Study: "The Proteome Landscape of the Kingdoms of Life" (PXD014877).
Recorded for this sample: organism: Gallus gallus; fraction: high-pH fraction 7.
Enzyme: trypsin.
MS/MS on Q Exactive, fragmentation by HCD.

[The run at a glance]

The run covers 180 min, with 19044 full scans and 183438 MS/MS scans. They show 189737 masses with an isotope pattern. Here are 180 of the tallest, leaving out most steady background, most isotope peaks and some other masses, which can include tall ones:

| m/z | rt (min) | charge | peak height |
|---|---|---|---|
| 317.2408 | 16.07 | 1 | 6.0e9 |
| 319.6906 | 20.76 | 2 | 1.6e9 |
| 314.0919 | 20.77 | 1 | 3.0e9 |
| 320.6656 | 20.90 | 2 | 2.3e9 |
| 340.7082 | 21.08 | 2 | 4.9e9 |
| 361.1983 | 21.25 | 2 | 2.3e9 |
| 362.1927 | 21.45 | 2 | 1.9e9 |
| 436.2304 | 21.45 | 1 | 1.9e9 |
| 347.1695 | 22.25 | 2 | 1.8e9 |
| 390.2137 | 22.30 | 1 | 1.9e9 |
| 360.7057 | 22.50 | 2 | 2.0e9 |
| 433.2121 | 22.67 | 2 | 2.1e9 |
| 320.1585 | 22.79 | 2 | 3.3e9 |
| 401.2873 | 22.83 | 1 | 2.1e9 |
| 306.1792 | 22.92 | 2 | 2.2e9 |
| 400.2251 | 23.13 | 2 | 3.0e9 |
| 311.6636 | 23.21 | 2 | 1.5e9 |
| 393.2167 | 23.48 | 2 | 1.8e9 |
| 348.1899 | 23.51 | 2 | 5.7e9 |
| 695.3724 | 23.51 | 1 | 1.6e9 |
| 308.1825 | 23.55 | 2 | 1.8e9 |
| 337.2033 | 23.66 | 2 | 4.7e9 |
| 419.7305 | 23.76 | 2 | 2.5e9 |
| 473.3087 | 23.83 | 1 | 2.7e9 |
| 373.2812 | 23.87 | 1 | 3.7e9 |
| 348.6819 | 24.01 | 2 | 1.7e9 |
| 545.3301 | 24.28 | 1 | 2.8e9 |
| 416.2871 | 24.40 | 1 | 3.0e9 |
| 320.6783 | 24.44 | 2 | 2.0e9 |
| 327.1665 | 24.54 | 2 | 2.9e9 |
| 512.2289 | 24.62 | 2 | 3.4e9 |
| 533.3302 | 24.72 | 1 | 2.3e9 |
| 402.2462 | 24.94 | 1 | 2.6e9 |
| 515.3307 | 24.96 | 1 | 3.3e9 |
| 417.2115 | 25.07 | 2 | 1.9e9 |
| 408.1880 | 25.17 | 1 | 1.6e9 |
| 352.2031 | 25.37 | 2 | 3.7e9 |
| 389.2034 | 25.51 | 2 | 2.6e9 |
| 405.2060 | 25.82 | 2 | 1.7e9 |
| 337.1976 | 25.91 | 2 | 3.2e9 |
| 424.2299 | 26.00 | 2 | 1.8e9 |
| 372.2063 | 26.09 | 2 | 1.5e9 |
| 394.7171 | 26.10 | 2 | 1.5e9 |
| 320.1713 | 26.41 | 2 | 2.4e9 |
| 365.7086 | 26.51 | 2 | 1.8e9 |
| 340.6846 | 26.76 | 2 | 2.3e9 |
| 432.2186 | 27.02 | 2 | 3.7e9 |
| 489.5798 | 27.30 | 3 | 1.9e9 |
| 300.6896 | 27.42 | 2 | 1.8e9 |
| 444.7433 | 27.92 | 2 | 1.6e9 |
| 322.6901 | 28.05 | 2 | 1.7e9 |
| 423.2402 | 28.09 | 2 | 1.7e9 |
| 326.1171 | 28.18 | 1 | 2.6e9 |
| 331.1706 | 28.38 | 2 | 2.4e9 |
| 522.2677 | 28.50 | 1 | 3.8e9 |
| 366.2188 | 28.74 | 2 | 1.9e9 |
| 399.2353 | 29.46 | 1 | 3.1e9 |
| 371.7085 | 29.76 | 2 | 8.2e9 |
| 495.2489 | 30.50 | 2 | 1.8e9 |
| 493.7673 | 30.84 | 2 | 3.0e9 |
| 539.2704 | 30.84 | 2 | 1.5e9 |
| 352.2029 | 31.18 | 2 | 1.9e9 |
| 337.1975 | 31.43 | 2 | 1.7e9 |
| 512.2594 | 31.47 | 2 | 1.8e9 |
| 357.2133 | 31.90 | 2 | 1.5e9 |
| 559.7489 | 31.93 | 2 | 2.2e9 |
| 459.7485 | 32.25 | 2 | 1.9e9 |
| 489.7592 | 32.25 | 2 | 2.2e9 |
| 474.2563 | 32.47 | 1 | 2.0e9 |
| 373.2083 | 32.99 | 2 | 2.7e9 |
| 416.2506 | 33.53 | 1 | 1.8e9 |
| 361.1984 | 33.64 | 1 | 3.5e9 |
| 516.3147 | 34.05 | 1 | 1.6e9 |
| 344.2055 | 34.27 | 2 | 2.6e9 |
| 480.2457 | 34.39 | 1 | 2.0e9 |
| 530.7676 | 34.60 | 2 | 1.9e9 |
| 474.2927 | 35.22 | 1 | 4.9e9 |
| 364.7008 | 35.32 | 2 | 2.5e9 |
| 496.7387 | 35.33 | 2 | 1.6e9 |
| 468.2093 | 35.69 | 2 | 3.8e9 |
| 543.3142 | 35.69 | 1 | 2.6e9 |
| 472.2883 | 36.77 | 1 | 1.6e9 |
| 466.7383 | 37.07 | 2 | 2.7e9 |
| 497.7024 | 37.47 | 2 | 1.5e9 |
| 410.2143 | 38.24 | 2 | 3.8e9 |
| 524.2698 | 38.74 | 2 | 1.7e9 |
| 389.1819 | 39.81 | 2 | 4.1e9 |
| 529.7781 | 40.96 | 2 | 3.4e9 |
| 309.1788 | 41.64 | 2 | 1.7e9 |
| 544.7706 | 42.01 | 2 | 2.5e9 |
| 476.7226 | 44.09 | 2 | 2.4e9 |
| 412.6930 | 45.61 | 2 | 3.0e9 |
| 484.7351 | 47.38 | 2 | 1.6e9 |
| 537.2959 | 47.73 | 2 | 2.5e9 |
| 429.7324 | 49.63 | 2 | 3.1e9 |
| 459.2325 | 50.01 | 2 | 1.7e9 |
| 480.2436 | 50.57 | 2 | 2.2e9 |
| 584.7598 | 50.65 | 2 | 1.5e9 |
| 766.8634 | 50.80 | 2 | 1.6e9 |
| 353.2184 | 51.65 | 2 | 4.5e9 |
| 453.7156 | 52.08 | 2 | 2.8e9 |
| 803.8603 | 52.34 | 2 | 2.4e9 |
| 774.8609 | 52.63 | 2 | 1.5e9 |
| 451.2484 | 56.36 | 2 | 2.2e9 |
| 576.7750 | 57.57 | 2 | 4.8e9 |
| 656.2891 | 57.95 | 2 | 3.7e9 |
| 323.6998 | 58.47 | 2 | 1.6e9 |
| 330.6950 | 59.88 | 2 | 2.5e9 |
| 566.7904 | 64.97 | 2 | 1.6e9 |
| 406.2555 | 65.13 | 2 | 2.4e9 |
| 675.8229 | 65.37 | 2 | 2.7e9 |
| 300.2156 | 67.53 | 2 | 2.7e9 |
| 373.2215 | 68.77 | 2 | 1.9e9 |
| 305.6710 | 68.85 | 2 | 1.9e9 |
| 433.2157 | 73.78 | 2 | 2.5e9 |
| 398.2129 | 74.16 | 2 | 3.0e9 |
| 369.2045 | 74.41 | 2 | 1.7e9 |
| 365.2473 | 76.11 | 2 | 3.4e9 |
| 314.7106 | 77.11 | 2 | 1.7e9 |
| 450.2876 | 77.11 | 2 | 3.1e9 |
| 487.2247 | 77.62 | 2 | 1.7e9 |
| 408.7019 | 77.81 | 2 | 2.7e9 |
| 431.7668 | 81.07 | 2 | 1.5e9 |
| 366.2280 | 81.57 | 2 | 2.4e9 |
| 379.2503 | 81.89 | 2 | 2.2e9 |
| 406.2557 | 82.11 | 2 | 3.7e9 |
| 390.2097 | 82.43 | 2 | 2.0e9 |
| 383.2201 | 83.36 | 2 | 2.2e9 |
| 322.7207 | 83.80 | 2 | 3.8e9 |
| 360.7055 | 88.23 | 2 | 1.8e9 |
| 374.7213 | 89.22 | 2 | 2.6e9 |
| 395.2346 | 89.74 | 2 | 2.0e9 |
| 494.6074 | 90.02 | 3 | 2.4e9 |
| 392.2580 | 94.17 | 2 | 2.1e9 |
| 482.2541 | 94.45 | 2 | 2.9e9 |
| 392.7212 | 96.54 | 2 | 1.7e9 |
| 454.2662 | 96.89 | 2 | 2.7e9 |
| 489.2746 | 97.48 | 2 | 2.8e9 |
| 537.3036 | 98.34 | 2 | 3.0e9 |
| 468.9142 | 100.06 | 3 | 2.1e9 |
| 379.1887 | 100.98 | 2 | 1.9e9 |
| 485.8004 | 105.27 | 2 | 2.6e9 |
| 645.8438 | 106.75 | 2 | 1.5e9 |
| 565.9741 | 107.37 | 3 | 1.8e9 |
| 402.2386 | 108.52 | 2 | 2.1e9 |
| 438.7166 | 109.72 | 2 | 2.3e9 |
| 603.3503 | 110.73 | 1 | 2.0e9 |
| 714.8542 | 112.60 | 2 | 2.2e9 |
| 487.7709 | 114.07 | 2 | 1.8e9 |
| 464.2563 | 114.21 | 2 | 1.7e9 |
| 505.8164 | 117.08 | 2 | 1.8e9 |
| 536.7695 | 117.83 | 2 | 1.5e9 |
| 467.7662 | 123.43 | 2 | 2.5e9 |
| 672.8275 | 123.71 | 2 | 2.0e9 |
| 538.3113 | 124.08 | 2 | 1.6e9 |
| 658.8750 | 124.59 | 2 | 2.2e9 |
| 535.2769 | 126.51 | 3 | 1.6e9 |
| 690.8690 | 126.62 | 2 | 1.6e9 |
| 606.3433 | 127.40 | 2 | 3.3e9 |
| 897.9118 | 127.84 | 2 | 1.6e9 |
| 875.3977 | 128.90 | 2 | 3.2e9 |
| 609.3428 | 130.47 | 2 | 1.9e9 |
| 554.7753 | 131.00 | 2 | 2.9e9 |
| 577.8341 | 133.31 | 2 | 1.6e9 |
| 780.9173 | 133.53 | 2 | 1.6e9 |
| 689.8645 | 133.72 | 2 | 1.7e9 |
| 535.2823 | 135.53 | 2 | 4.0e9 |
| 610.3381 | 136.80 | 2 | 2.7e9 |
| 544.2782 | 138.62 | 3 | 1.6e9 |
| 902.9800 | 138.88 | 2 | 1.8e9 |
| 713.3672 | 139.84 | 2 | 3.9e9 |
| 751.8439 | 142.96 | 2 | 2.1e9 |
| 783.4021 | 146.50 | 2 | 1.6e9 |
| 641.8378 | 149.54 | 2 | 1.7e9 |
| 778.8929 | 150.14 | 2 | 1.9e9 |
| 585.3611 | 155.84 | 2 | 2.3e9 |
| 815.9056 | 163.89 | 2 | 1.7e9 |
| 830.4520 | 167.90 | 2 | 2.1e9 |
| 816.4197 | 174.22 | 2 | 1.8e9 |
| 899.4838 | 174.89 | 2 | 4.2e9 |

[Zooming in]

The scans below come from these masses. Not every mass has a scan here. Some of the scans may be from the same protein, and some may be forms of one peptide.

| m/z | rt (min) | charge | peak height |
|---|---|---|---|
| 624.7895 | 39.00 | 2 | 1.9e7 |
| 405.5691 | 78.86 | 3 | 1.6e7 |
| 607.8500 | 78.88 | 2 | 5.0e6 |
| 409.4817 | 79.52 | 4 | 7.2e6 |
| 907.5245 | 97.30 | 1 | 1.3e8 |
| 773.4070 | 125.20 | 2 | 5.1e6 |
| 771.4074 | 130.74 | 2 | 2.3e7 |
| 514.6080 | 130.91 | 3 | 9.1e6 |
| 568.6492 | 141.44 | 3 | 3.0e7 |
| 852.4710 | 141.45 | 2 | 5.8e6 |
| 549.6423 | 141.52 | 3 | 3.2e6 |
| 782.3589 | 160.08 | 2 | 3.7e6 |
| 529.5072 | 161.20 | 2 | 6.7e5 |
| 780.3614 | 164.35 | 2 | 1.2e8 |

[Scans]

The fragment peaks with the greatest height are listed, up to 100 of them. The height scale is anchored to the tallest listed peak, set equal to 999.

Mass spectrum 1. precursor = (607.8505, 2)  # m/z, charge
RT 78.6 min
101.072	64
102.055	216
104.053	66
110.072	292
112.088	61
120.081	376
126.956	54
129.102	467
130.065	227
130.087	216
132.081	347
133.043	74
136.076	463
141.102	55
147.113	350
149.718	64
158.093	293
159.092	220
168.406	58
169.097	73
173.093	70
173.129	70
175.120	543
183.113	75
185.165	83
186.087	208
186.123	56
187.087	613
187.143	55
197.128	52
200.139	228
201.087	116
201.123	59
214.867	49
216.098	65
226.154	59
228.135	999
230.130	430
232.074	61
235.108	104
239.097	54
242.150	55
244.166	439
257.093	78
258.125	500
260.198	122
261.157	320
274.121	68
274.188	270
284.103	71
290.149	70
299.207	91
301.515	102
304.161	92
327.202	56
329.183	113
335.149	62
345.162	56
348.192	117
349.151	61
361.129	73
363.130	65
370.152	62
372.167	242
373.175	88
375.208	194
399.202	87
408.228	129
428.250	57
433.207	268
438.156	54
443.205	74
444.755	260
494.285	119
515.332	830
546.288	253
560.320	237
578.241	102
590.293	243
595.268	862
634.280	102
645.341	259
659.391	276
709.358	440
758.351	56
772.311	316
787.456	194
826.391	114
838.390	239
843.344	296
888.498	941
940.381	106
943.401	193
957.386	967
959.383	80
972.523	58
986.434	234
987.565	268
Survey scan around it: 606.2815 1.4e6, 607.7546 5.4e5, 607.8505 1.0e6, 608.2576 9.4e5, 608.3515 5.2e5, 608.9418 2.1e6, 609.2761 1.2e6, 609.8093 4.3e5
Suggested sequence: GGIVTQVK[Carbamidomethyl]MPK [leaning]
Explained peaks: 101.07 immonium Q; 104.05 immonium M; 129.10 y1-H2O+; 130.09 y1-NH3+; 147.11 y1+; 200.14 a3+; 226.15 y2-H2O+; 228.14 b3+; 244.17 y2+; 299.21 a4+; 327.20 b4+; 329.18 internal-VTQ; 375.21 y3+; 428.25 b5+; 444.76 y7++; 494.29 y8++; 560.32 y4+; 659.39 y5+; 787.46 y6+; 888.50 y7+; 987.57 y8+

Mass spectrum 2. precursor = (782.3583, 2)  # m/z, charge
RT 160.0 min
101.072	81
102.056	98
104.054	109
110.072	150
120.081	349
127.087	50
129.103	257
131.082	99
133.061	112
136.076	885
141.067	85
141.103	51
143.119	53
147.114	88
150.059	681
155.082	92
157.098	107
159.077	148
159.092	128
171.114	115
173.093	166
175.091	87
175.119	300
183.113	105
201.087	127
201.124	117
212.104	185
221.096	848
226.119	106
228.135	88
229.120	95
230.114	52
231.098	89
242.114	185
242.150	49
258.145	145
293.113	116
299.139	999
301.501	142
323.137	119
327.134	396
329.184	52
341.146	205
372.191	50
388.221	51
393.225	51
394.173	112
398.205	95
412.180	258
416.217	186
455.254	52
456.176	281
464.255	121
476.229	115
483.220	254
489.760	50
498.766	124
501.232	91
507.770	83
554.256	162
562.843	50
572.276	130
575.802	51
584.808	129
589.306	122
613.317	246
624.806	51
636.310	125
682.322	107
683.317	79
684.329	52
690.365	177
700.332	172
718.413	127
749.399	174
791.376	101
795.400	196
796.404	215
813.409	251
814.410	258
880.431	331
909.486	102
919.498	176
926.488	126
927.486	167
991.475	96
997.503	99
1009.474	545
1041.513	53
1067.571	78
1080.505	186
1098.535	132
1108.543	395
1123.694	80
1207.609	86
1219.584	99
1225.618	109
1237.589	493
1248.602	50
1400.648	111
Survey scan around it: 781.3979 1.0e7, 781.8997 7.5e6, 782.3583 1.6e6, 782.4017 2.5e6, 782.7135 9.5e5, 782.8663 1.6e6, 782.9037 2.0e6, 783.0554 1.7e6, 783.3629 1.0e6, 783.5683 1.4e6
Suggested sequence: YYEIDW[Trp->Kynurenin]TLWDR [fairly confident]
Explained peaks: 102.06 immonium E; 136.08 immonium Y; 159.09 immonium W; 175.12 y1+; 299.14 a2+; 327.13 b2+; 456.18 b3+; 476.23 y3+; 572.28 y4-NH3+; 589.31 y4+; 690.37 y5+; 880.43 y6+; 1108.54 y8+; 1219.58 y9-H2O+; 1237.59 y9+; 1400.65 y10+

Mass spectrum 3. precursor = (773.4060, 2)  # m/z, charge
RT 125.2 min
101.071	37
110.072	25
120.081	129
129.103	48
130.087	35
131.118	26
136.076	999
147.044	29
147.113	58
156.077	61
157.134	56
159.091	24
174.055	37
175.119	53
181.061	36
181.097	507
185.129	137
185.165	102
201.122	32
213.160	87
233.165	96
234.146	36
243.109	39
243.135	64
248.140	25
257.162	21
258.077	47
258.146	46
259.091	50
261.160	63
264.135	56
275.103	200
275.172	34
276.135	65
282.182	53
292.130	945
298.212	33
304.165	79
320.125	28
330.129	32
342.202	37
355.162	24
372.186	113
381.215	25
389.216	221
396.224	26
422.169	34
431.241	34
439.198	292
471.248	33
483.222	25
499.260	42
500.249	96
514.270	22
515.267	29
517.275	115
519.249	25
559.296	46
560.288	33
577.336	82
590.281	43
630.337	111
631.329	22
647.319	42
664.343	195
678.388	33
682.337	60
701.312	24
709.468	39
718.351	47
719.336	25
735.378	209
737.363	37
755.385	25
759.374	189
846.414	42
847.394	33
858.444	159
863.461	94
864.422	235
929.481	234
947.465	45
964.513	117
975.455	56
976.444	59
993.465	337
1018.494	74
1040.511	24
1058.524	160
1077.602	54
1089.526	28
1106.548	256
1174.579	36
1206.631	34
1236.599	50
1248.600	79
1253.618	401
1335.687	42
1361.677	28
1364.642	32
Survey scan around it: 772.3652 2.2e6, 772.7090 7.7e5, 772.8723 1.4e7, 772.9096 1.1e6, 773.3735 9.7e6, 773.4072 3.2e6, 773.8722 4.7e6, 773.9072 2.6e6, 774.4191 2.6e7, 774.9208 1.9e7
Suggested sequence: ALLW[Trp->Kynurenin]EAVEAQQQR [tentative]
Explained peaks: 101.07 immonium Q; 157.13 a2+; 159.09 immonium W; 175.12 y1+; 185.13 b2+; 298.21 b3+; 431.24 y3+; 559.30 y4+; 630.34 y5+; 759.37 y6+; 858.44 y7+; 929.48 y8+; 1040.51 y9-H2O+; 1058.52 y9+; 1248.60 y10+; 1361.68 y11+

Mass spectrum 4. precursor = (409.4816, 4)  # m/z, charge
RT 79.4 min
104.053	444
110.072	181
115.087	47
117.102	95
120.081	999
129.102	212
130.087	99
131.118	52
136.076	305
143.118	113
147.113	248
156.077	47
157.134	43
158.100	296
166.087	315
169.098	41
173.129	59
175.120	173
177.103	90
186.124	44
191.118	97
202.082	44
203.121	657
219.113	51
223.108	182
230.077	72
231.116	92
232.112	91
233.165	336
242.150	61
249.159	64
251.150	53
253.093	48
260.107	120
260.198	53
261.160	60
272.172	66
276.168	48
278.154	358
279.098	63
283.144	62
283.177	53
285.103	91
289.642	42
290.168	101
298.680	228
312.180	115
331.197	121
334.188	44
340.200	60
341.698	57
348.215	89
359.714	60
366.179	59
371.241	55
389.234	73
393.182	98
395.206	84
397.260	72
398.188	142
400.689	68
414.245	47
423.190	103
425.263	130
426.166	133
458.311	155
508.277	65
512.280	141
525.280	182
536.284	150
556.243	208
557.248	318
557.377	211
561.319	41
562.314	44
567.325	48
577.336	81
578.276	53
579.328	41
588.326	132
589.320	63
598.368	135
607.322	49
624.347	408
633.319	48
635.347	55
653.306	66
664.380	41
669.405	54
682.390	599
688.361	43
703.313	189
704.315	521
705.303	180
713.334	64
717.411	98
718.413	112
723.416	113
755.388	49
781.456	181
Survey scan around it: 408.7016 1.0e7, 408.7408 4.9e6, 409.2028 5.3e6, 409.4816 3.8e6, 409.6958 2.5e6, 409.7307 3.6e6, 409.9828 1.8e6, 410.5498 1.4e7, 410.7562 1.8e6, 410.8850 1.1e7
Suggested sequence: no confident match

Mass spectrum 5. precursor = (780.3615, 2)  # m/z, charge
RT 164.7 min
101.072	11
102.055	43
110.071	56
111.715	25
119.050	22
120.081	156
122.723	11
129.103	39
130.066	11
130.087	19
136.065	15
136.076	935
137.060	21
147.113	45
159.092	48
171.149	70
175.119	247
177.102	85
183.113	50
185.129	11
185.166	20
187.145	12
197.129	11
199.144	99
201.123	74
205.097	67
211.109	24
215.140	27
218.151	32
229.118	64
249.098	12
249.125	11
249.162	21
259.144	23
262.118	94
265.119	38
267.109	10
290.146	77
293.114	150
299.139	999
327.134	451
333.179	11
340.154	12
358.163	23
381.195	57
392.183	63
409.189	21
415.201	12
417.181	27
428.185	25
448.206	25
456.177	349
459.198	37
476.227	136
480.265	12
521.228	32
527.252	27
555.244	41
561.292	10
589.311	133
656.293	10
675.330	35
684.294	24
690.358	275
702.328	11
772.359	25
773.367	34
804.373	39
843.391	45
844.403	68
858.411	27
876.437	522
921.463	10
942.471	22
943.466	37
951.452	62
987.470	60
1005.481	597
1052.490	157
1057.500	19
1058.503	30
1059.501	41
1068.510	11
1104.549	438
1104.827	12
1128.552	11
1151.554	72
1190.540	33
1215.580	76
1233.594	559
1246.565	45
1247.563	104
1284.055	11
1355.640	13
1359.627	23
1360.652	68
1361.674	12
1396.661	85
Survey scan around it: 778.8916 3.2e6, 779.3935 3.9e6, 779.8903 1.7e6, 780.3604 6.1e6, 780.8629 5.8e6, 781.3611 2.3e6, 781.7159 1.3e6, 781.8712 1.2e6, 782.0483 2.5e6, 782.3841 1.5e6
Compared with scan 2, the neutral mass is about 3.99 Da lighter. Recurring here: that scan's b2+, b3+, y1+, y3+, y4+ and y5+. Moved by the same mass: that scan's y6+ to 876.44, y8+ to 1104.55, y9+ to 1233.59, y10+ to 1396.66.
Suggested sequence: YYEIDWTLWDR [confident]
Explained peaks: 102.06 immonium E; 136.08 immonium Y; 159.09 immonium W; 175.12 y1+; 187.15 internal-TL-CO; 197.13 internal-TL-H2O; 201.12 internal-ID-CO; 215.14 internal-TL; 229.12 internal-ID; 265.12 internal-YE-CO; 290.15 y2+; 293.11 internal-YE; 299.14 a2+; 327.13 b2+; 340.15 internal-EID-H2O; 358.16 internal-EID; 415.20 internal-IDW; 428.19 a3+; 456.18 b3+; 459.20 y3-NH3+; 476.23 y3+; 521.23 internal-YEID; 589.31 y4+; 656.29 a5+; 684.29 b5+; 690.36 y5+; 876.44 y6+; 1104.55 y8+; 1215.58 y9-H2O+; 1233.59 y9+; 1396.66 y10+

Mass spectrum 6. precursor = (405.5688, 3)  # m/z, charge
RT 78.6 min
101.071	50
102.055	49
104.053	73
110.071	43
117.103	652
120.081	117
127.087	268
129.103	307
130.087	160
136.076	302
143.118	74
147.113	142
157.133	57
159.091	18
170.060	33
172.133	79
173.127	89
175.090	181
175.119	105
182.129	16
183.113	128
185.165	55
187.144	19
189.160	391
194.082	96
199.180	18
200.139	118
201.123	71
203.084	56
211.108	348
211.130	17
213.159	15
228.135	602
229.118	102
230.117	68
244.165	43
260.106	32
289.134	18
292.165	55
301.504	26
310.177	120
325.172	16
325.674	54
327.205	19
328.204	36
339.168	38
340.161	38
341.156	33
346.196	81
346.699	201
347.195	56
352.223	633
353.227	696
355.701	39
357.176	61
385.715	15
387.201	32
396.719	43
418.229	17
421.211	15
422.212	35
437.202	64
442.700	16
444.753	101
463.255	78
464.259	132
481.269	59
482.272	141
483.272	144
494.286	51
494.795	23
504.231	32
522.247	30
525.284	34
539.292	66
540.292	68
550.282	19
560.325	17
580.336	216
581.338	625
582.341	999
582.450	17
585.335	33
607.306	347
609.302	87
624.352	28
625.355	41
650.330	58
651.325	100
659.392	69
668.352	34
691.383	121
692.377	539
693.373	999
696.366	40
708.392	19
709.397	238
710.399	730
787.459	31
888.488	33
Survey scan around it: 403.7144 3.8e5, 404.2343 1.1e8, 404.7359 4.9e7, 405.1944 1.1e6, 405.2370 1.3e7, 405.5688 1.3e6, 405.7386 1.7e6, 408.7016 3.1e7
Suggested sequence: GGIVTQVK[Carbamidomethyl]MPK [doubtful]
Explained peaks: 101.07 immonium Q; 104.05 immonium M; 129.10 y1-H2O+; 130.09 y1-NH3+; 147.11 y1+; 200.14 a3+; 228.14 b3+; 244.17 y2+; 327.21 b4+; 385.72 y6-NH3++; 444.75 y7++; 494.29 y8++; 560.33 y4+; 659.39 y5+; 787.46 y6+

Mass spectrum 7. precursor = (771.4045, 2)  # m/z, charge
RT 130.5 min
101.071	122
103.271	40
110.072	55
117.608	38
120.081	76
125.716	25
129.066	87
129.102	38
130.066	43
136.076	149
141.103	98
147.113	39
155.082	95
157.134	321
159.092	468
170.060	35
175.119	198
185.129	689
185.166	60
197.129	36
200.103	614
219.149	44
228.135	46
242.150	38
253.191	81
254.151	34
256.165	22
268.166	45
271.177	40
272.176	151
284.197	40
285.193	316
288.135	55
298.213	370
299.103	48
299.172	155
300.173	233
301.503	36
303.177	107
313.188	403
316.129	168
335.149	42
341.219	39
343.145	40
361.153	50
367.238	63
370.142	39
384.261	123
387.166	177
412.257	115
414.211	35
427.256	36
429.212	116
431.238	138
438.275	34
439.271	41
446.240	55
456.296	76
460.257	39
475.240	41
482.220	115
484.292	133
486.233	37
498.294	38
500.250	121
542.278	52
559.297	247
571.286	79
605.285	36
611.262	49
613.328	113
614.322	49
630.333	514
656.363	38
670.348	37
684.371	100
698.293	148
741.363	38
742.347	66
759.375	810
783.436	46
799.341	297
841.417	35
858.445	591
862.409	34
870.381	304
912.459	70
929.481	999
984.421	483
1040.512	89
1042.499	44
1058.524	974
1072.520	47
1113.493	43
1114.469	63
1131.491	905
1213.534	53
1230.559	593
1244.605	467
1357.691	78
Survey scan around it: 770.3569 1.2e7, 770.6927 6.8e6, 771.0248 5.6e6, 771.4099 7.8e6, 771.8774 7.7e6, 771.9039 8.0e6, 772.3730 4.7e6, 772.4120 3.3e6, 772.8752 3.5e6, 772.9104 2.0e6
Suggested sequence: ALLWEAVEAQQQR [confident]
Explained peaks: 101.07 immonium Q; 157.13 a2+; 159.09 immonium W; 175.12 y1+; 185.13 b2+; 200.10 internal-AQ; 272.18 internal-LW-CO; 288.14 internal-WE-CO; 298.21 b3+; 300.17 internal-LW; 303.18 y2+; 316.13 internal-WE; 387.17 internal-WEA; 414.21 y3-NH3+; 429.21 internal-LWE; 431.24 y3+; 456.30 a4+; 484.29 b4+; 486.23 internal-WEAV; 500.25 internal-LWEA; 559.30 y4+; 630.33 y5+; 670.35 y11-H2O++; 684.37 b6+; 741.36 y6-H2O+; 742.35 y6-NH3+; 759.38 y6+; 783.44 b7+; 841.42 y7-NH3+; 858.45 y7+; 912.46 y8-NH3+; 929.48 y8+; 1040.51 y9-H2O+; 1058.52 y9+; 1244.61 y10+; 1357.69 y11+

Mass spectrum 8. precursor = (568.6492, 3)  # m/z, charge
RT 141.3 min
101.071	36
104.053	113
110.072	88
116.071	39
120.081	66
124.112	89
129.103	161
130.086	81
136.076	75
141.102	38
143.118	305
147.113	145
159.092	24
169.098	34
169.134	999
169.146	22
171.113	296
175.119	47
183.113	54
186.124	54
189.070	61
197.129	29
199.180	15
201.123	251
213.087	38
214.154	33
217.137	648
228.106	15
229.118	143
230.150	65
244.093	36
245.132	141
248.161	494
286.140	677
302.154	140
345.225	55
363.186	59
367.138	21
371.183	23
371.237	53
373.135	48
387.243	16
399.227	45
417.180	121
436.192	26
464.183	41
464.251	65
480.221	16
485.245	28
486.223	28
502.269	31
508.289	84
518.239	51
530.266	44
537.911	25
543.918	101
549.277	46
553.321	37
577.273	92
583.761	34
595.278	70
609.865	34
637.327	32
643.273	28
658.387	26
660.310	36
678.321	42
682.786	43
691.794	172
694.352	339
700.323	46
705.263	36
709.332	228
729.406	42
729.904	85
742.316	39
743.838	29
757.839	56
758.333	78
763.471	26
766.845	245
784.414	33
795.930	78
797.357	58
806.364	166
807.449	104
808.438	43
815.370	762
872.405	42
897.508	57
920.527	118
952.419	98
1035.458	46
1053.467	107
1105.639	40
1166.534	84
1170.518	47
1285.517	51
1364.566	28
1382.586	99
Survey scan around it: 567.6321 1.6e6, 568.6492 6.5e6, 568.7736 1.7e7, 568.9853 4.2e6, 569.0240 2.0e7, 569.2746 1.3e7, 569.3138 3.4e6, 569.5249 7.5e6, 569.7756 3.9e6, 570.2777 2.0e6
Suggested sequence: LDQELK[Carbamidomethyl]LIGEYGLR [fairly confident]
Explained peaks: 101.07 immonium Q; 136.08 immonium Y; 175.12 y1+; 201.12 a2+; 229.12 b2+; 345.23 y3+; 486.22 b4+; 508.29 y4+; 553.32 y9++; 609.87 y10++; 637.33 y5+; 694.35 y6+; 729.41 y12-H2O++; 729.90 y12-NH3++; 784.41 b6+; 795.93 y13++; 807.45 y7+; 897.51 b7+; 920.53 y8+; 1105.64 y9+

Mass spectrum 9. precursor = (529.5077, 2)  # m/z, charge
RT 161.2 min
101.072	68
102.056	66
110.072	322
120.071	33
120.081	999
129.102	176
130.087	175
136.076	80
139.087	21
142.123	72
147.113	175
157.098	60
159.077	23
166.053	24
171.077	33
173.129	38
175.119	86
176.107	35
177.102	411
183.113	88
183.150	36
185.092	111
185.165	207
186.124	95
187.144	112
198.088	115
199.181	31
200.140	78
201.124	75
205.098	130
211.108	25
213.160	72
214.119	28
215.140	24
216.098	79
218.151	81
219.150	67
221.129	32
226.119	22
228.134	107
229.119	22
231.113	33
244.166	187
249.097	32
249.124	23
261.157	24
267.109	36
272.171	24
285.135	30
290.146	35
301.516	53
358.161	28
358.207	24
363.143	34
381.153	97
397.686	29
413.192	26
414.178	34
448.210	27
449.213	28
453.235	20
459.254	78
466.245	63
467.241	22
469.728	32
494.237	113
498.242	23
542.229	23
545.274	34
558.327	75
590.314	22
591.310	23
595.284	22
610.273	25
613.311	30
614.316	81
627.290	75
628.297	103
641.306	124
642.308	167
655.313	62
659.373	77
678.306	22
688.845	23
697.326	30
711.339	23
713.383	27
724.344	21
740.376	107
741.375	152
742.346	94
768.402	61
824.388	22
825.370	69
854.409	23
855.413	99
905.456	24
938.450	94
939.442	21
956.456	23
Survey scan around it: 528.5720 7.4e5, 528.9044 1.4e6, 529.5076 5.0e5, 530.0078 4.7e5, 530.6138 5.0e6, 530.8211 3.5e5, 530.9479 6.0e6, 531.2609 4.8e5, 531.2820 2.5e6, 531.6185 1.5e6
Suggested sequence: unidentified

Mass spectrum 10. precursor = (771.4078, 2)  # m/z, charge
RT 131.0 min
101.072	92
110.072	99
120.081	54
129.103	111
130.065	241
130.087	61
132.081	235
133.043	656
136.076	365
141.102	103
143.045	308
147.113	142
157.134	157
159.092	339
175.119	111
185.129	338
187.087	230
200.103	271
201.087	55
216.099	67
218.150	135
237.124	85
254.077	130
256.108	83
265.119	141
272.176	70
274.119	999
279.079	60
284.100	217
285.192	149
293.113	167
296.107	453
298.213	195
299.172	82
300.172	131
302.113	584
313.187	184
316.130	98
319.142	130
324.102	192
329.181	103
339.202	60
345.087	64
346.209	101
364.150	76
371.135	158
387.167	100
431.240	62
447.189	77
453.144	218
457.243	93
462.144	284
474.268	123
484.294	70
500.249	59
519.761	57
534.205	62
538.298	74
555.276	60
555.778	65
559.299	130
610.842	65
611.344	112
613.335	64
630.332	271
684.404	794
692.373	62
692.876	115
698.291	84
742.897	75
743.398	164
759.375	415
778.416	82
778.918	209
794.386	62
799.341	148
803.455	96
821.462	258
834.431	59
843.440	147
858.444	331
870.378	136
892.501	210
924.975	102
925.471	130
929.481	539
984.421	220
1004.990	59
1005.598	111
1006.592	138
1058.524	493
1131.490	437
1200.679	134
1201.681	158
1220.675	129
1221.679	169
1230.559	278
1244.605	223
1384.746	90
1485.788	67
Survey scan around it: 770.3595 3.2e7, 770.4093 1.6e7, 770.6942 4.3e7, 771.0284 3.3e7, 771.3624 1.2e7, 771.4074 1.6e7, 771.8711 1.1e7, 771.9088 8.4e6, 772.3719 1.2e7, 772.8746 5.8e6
Same precursor as scan 7. Recurring here: that scan's y3+, y4+, y5+, y6+, y7+, y8+, y9+ and y10+.
Suggested sequence: ALLWEAVEAQQQR [confident]
Explained peaks: 101.07 immonium Q; 157.13 a2+; 159.09 immonium W; 175.12 y1+; 185.13 b2+; 298.21 b3+; 387.17 internal-WEA; 431.24 y3+; 484.29 b4+; 500.25 internal-LWEA; 559.30 y4+; 613.34 b5+; 630.33 y5+; 759.38 y6+; 858.44 y7+; 929.48 y8+; 1058.52 y9+; 1244.61 y10+
Probably mixed in: DWC[Carbamidomethyl]YEATYSQLAHPIQQAK, charge 3, m/z 770.36; its peaks: 147.11 y1+; 218.15 y2+; 302.11 b2+; 346.21 y3+; 462.14 b3+; 474.27 y4+; 684.40 y6+; 821.46 y7+; 892.50 y8+; 1220.68 y11+

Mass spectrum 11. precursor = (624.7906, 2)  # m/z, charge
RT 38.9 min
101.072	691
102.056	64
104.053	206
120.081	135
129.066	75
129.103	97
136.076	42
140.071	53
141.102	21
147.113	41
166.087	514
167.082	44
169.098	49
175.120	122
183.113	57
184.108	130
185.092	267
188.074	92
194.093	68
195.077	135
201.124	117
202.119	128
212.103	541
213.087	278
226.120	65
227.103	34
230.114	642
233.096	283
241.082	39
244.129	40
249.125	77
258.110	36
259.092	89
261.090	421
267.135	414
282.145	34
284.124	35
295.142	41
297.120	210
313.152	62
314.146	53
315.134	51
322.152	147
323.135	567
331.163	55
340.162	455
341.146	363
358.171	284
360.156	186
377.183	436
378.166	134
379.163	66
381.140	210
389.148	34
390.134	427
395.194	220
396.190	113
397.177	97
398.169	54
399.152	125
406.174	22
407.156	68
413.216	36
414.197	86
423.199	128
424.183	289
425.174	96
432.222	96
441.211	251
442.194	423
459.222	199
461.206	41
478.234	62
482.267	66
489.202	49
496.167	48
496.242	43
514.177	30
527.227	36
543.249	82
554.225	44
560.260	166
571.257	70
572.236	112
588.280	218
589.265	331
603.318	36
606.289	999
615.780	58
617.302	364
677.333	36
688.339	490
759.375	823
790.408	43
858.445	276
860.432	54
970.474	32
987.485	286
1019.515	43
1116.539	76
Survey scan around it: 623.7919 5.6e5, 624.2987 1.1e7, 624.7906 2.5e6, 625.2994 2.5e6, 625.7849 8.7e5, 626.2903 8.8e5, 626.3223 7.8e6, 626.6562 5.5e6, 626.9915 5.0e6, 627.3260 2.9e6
Suggested sequence: MEEVAAGQGAER as its M+1 isotope [confident]
Explained peaks: 101.07 immonium Q; 102.06 immonium E; 104.05 immonium M; 175.12 y1+; 233.10 a2+; 258.11 internal-GAE; 261.09 b2+; 314.15 internal-AGQG; 358.17 y3-NH3+; 390.13 b3+; 432.22 y4+; 461.21 a4+; 489.20 b4+; 543.25 y5-NH3+; 615.78 precursor-NH3++; 617.30 y6+; 688.34 y7+; 759.38 y8+; 858.45 y9+; 987.49 y10+; 1116.54 y11+

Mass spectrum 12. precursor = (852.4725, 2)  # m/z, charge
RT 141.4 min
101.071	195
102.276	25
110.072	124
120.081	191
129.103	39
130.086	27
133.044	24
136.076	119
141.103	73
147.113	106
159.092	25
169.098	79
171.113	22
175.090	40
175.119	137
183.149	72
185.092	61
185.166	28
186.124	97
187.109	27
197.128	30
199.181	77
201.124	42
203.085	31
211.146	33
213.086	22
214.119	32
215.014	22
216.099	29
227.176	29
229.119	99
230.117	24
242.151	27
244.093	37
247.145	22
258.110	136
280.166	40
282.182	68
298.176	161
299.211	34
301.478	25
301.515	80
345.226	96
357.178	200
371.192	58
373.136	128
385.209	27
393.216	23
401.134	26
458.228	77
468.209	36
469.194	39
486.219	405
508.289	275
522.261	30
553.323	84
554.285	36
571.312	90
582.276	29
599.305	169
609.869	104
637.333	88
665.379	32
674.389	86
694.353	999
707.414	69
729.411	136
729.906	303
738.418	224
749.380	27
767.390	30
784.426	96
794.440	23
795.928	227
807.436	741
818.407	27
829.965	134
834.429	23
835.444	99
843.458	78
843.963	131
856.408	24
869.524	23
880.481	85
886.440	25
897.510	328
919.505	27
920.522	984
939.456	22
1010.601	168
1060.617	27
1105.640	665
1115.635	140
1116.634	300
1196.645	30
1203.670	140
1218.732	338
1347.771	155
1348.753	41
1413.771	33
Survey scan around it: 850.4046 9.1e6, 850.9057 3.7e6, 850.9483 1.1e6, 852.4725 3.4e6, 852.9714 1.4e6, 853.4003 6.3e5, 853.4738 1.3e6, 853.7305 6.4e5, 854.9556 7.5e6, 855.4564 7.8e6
Same neutral mass as scan 8, at another charge and at about the same time. Shared peaks include scan 8's y5+, y6+, y7+, y8+, y9+, y9++, y10++ and y13++.
Suggested sequence: LDQELK[Carbamidomethyl]LIGEYGLR [fairly confident]
Explained peaks: 101.07 immonium Q; 136.08 immonium Y; 171.11 internal-IG; 175.12 y1+; 199.18 internal-LI-CO; 201.12 a2+; 216.10 internal-DQ-CO; 227.18 internal-LI; 229.12 b2+; 244.09 internal-DQ; 258.11 internal-QE; 299.21 internal-LK[Carbamidomethyl]; 345.23 y3+; 357.18 b3+; 371.19 internal-QEL; 373.14 internal-DQE; 458.23 a4+; 468.21 b4-H2O+; 469.19 b4-NH3+; 486.22 b4+; 508.29 y4+; 553.32 y9++; 571.31 a5+; 582.28 b5-NH3+; 599.31 b5+; 609.87 y10++; 637.33 y5+; 665.38 y11-H2O++; 674.39 y11++; 694.35 y6+; 729.41 y12-H2O++; 729.91 y12-NH3++; 738.42 y12++; 767.39 b6-NH3+; 784.43 b6+; 795.93 y13++; 807.44 y7+; 843.46 precursor-H2O++; 843.96 precursor-NH3++; 880.48 b7-NH3+; 897.51 b7+; 920.52 y8+; 1010.60 b8+; 1105.64 y9+; 1196.65 b10+; 1218.73 y10+; 1347.77 y11+

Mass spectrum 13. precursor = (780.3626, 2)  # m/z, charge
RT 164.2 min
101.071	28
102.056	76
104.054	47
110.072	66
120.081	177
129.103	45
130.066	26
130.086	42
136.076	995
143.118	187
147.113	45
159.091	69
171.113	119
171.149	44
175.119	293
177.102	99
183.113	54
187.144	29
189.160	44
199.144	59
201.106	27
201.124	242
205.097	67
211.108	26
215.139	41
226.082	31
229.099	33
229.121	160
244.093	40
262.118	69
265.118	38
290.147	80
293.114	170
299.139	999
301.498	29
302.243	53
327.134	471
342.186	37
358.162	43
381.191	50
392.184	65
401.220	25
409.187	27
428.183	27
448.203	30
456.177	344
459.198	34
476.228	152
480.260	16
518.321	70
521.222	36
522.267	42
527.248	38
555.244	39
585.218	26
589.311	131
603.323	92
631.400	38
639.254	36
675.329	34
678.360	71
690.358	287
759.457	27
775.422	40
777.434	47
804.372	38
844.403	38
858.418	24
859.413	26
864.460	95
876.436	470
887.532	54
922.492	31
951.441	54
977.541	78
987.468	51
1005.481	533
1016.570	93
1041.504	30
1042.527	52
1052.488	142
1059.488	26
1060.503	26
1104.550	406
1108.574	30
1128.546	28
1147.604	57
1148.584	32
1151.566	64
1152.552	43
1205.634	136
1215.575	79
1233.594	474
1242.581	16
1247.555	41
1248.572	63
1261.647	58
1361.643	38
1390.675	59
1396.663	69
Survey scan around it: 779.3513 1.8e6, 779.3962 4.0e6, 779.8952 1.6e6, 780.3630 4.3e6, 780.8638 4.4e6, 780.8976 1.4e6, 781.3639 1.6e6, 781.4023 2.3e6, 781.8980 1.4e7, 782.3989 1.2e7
The same precursor as scan 5. Shared peaks include that scan's y2+, y3+, y4+, y5+, y6+, y8+, y9+ and y10+.
Suggested sequence: YYEIDWTLWDR [confident]
Explained peaks: 102.06 immonium E; 136.08 immonium Y; 159.09 immonium W; 175.12 y1+; 187.14 internal-TL-CO; 201.12 internal-ID-CO; 215.14 internal-TL; 229.12 internal-ID; 265.12 internal-YE-CO; 290.15 y2+; 293.11 internal-YE; 299.14 a2+; 327.13 b2+; 358.16 internal-EID; 401.22 internal-WTL; 428.18 a3+; 456.18 b3+; 459.20 y3-NH3+; 476.23 y3+; 521.22 internal-YEID; 589.31 y4+; 690.36 y5+; 859.41 y6-NH3+; 876.44 y6+; 1104.55 y8+; 1215.58 y9-H2O+; 1233.59 y9+; 1396.66 y10+

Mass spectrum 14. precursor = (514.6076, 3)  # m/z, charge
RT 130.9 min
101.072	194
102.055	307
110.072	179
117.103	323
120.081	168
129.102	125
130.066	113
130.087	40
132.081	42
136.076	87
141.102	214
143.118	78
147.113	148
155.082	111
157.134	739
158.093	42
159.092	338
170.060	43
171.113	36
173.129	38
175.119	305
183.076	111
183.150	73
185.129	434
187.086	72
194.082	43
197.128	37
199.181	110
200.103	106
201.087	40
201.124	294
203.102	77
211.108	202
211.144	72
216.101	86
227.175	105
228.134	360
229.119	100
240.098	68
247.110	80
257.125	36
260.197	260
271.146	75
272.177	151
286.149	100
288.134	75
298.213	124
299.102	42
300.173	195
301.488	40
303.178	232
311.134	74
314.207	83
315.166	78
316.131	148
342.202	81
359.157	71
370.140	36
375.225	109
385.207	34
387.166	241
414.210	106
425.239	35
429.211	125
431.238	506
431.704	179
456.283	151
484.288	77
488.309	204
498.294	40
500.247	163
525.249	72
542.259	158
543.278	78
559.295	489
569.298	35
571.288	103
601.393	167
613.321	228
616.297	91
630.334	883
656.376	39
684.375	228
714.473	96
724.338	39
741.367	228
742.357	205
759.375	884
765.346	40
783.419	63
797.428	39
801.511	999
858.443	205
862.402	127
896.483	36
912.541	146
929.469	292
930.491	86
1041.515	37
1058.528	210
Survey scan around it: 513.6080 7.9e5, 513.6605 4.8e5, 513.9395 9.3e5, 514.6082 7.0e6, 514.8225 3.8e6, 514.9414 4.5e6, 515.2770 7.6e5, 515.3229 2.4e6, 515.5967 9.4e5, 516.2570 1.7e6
Same neutral mass as scan 10, at another charge and at about the same time. Shared peaks include that scan's b4+, y1+, y3+, y4+, y5+, y6+, y7+ and y9+.
Suggested sequence: ALLWEAVEAQQQR [confident]
Explained peaks: 101.07 immonium Q; 102.06 immonium E; 143.12 internal-AV-CO; 157.13 a2+; 158.09 y1-NH3+; 159.09 immonium W; 171.11 internal-AV; 175.12 y1+; 183.08 internal-EA-H2O; 185.13 b2+; 199.18 internal-LL-CO; 200.10 internal-AQ; 201.09 internal-EA; 201.12 internal-VE-CO; 211.11 internal-VE-H2O; 227.18 internal-LL; 229.12 internal-VE; 257.13 internal-QQ; 272.18 internal-LW-CO; 286.15 y2-NH3+; 288.13 internal-WE-CO; 298.21 b3+; 300.17 internal-LW; 303.18 y2+; 316.13 internal-WE; 387.17 internal-WEA; 414.21 y3-NH3+; 429.21 internal-LWE; 431.24 y3+; 484.29 b4+; 500.25 internal-LWEA; 559.30 y4+; 630.33 y5+; 656.38 a6+; 684.38 b6+; 741.37 y6-H2O+; 742.36 y6-NH3+; 759.38 y6+; 858.44 y7+; 1058.53 y9+

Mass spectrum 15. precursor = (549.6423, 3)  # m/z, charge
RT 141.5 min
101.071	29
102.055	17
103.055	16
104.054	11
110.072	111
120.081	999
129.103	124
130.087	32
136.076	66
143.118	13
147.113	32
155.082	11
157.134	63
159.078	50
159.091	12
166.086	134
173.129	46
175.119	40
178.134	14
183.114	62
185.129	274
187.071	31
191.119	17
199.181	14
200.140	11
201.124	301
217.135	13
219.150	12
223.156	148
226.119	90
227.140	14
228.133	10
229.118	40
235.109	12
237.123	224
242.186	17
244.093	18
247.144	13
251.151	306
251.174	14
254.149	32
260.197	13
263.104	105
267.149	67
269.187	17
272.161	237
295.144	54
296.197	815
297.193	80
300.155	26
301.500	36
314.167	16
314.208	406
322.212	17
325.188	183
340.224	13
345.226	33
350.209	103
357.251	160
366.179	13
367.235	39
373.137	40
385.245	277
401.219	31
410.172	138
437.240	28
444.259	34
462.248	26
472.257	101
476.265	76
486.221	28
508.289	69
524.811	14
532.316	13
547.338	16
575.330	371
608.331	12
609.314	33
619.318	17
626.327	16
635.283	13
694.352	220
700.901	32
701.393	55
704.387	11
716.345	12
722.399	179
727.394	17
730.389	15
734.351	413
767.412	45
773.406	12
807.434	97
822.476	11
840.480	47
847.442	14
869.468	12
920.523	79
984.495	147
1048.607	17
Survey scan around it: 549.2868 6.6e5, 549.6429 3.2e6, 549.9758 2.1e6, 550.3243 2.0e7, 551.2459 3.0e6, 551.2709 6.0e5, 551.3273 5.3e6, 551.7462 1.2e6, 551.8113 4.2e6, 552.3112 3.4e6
Suggested sequence: LDQELKIIGEYGLR [tentative]; alternatively LDQELKLIGEYGLR [tentative]
The I/L forms fit the peaks equally well.
Explained peaks for the first candidate: 101.07 immonium Q; 102.06 immonium E; 136.08 immonium Y; 175.12 y1+; 201.12 a2+; 229.12 b2+; 345.23 y3+; 486.22 b4+; 508.29 y4+; 524.81 y9++; 619.32 y5-H2O+; 694.35 y6+; 700.90 y12-H2O++; 701.39 y12-NH3++; 727.39 b6+; 767.41 y13++; 807.43 y7+; 822.48 b7-H2O+; 840.48 b7+; 920.52 y8+; 1048.61 y9+

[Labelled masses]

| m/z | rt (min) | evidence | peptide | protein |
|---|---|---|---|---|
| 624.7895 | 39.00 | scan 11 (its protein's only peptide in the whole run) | MEEVAAGQGAER as its M+1 isotope | Choline/carnitine acyltransferase domain-containing protein (A0A8V0X299) (rests on one peptide) |
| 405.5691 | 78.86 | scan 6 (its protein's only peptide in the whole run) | GGIVTQVK[Carbamidomethyl]MPK (only a guess) | uba1, if the peptide is right (rests on one peptide) |
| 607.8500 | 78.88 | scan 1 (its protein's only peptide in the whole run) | GGIVTQVK[Carbamidomethyl]MPK (uncertain) | uba1, if the peptide is right (rests on one peptide) |
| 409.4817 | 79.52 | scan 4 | not assigned | - |
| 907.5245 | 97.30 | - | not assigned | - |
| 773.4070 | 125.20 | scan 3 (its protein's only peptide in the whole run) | ALLW[Trp->Kynurenin]EAVEAQQQR (only a guess) | Choline/carnitine acyltransferase domain-containing protein (A0A8V0X299), if the peptide is right (rests on one peptide) |
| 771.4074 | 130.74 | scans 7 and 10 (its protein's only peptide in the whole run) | ALLWEAVEAQQQR | Choline/carnitine acyltransferase domain-containing protein (A0A8V0X299) (rests on one peptide) |
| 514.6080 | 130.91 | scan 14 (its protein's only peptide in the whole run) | ALLWEAVEAQQQR | Choline/carnitine acyltransferase domain-containing protein (A0A8V0X299) (rests on one peptide) |
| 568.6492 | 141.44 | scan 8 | LDQELK[Carbamidomethyl]LIGEYGLR | RPS9 |
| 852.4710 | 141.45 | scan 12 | LDQELK[Carbamidomethyl]LIGEYGLR | RPS9 |
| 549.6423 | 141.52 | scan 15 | LDQELKIIGEYGLR (I or L uncertain) | RPS9 |
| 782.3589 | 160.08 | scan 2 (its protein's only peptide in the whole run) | YYEIDW[Trp->Kynurenin]TLWDR | uba1 (rests on one peptide) |
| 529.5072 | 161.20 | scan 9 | not assigned | - |
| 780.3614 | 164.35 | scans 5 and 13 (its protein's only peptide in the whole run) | YYEIDWTLWDR | uba1 (rests on one peptide) |

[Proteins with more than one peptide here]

- Scans 7, 10, 11 and 14: 2 peptides of Choline/carnitine acyltransferase domain-containing protein (LOC121108659, A0A8V0X299). These scans cover residues 453-477 of its 669 residues. Scan 3 may belong here too.
- Scans 8, 12 and 15: 2 peptides of Small ribosomal subunit protein uS4 (RPS9, P46781, Homo sapiens). These scans cover residues 25-38 of its 194 residues.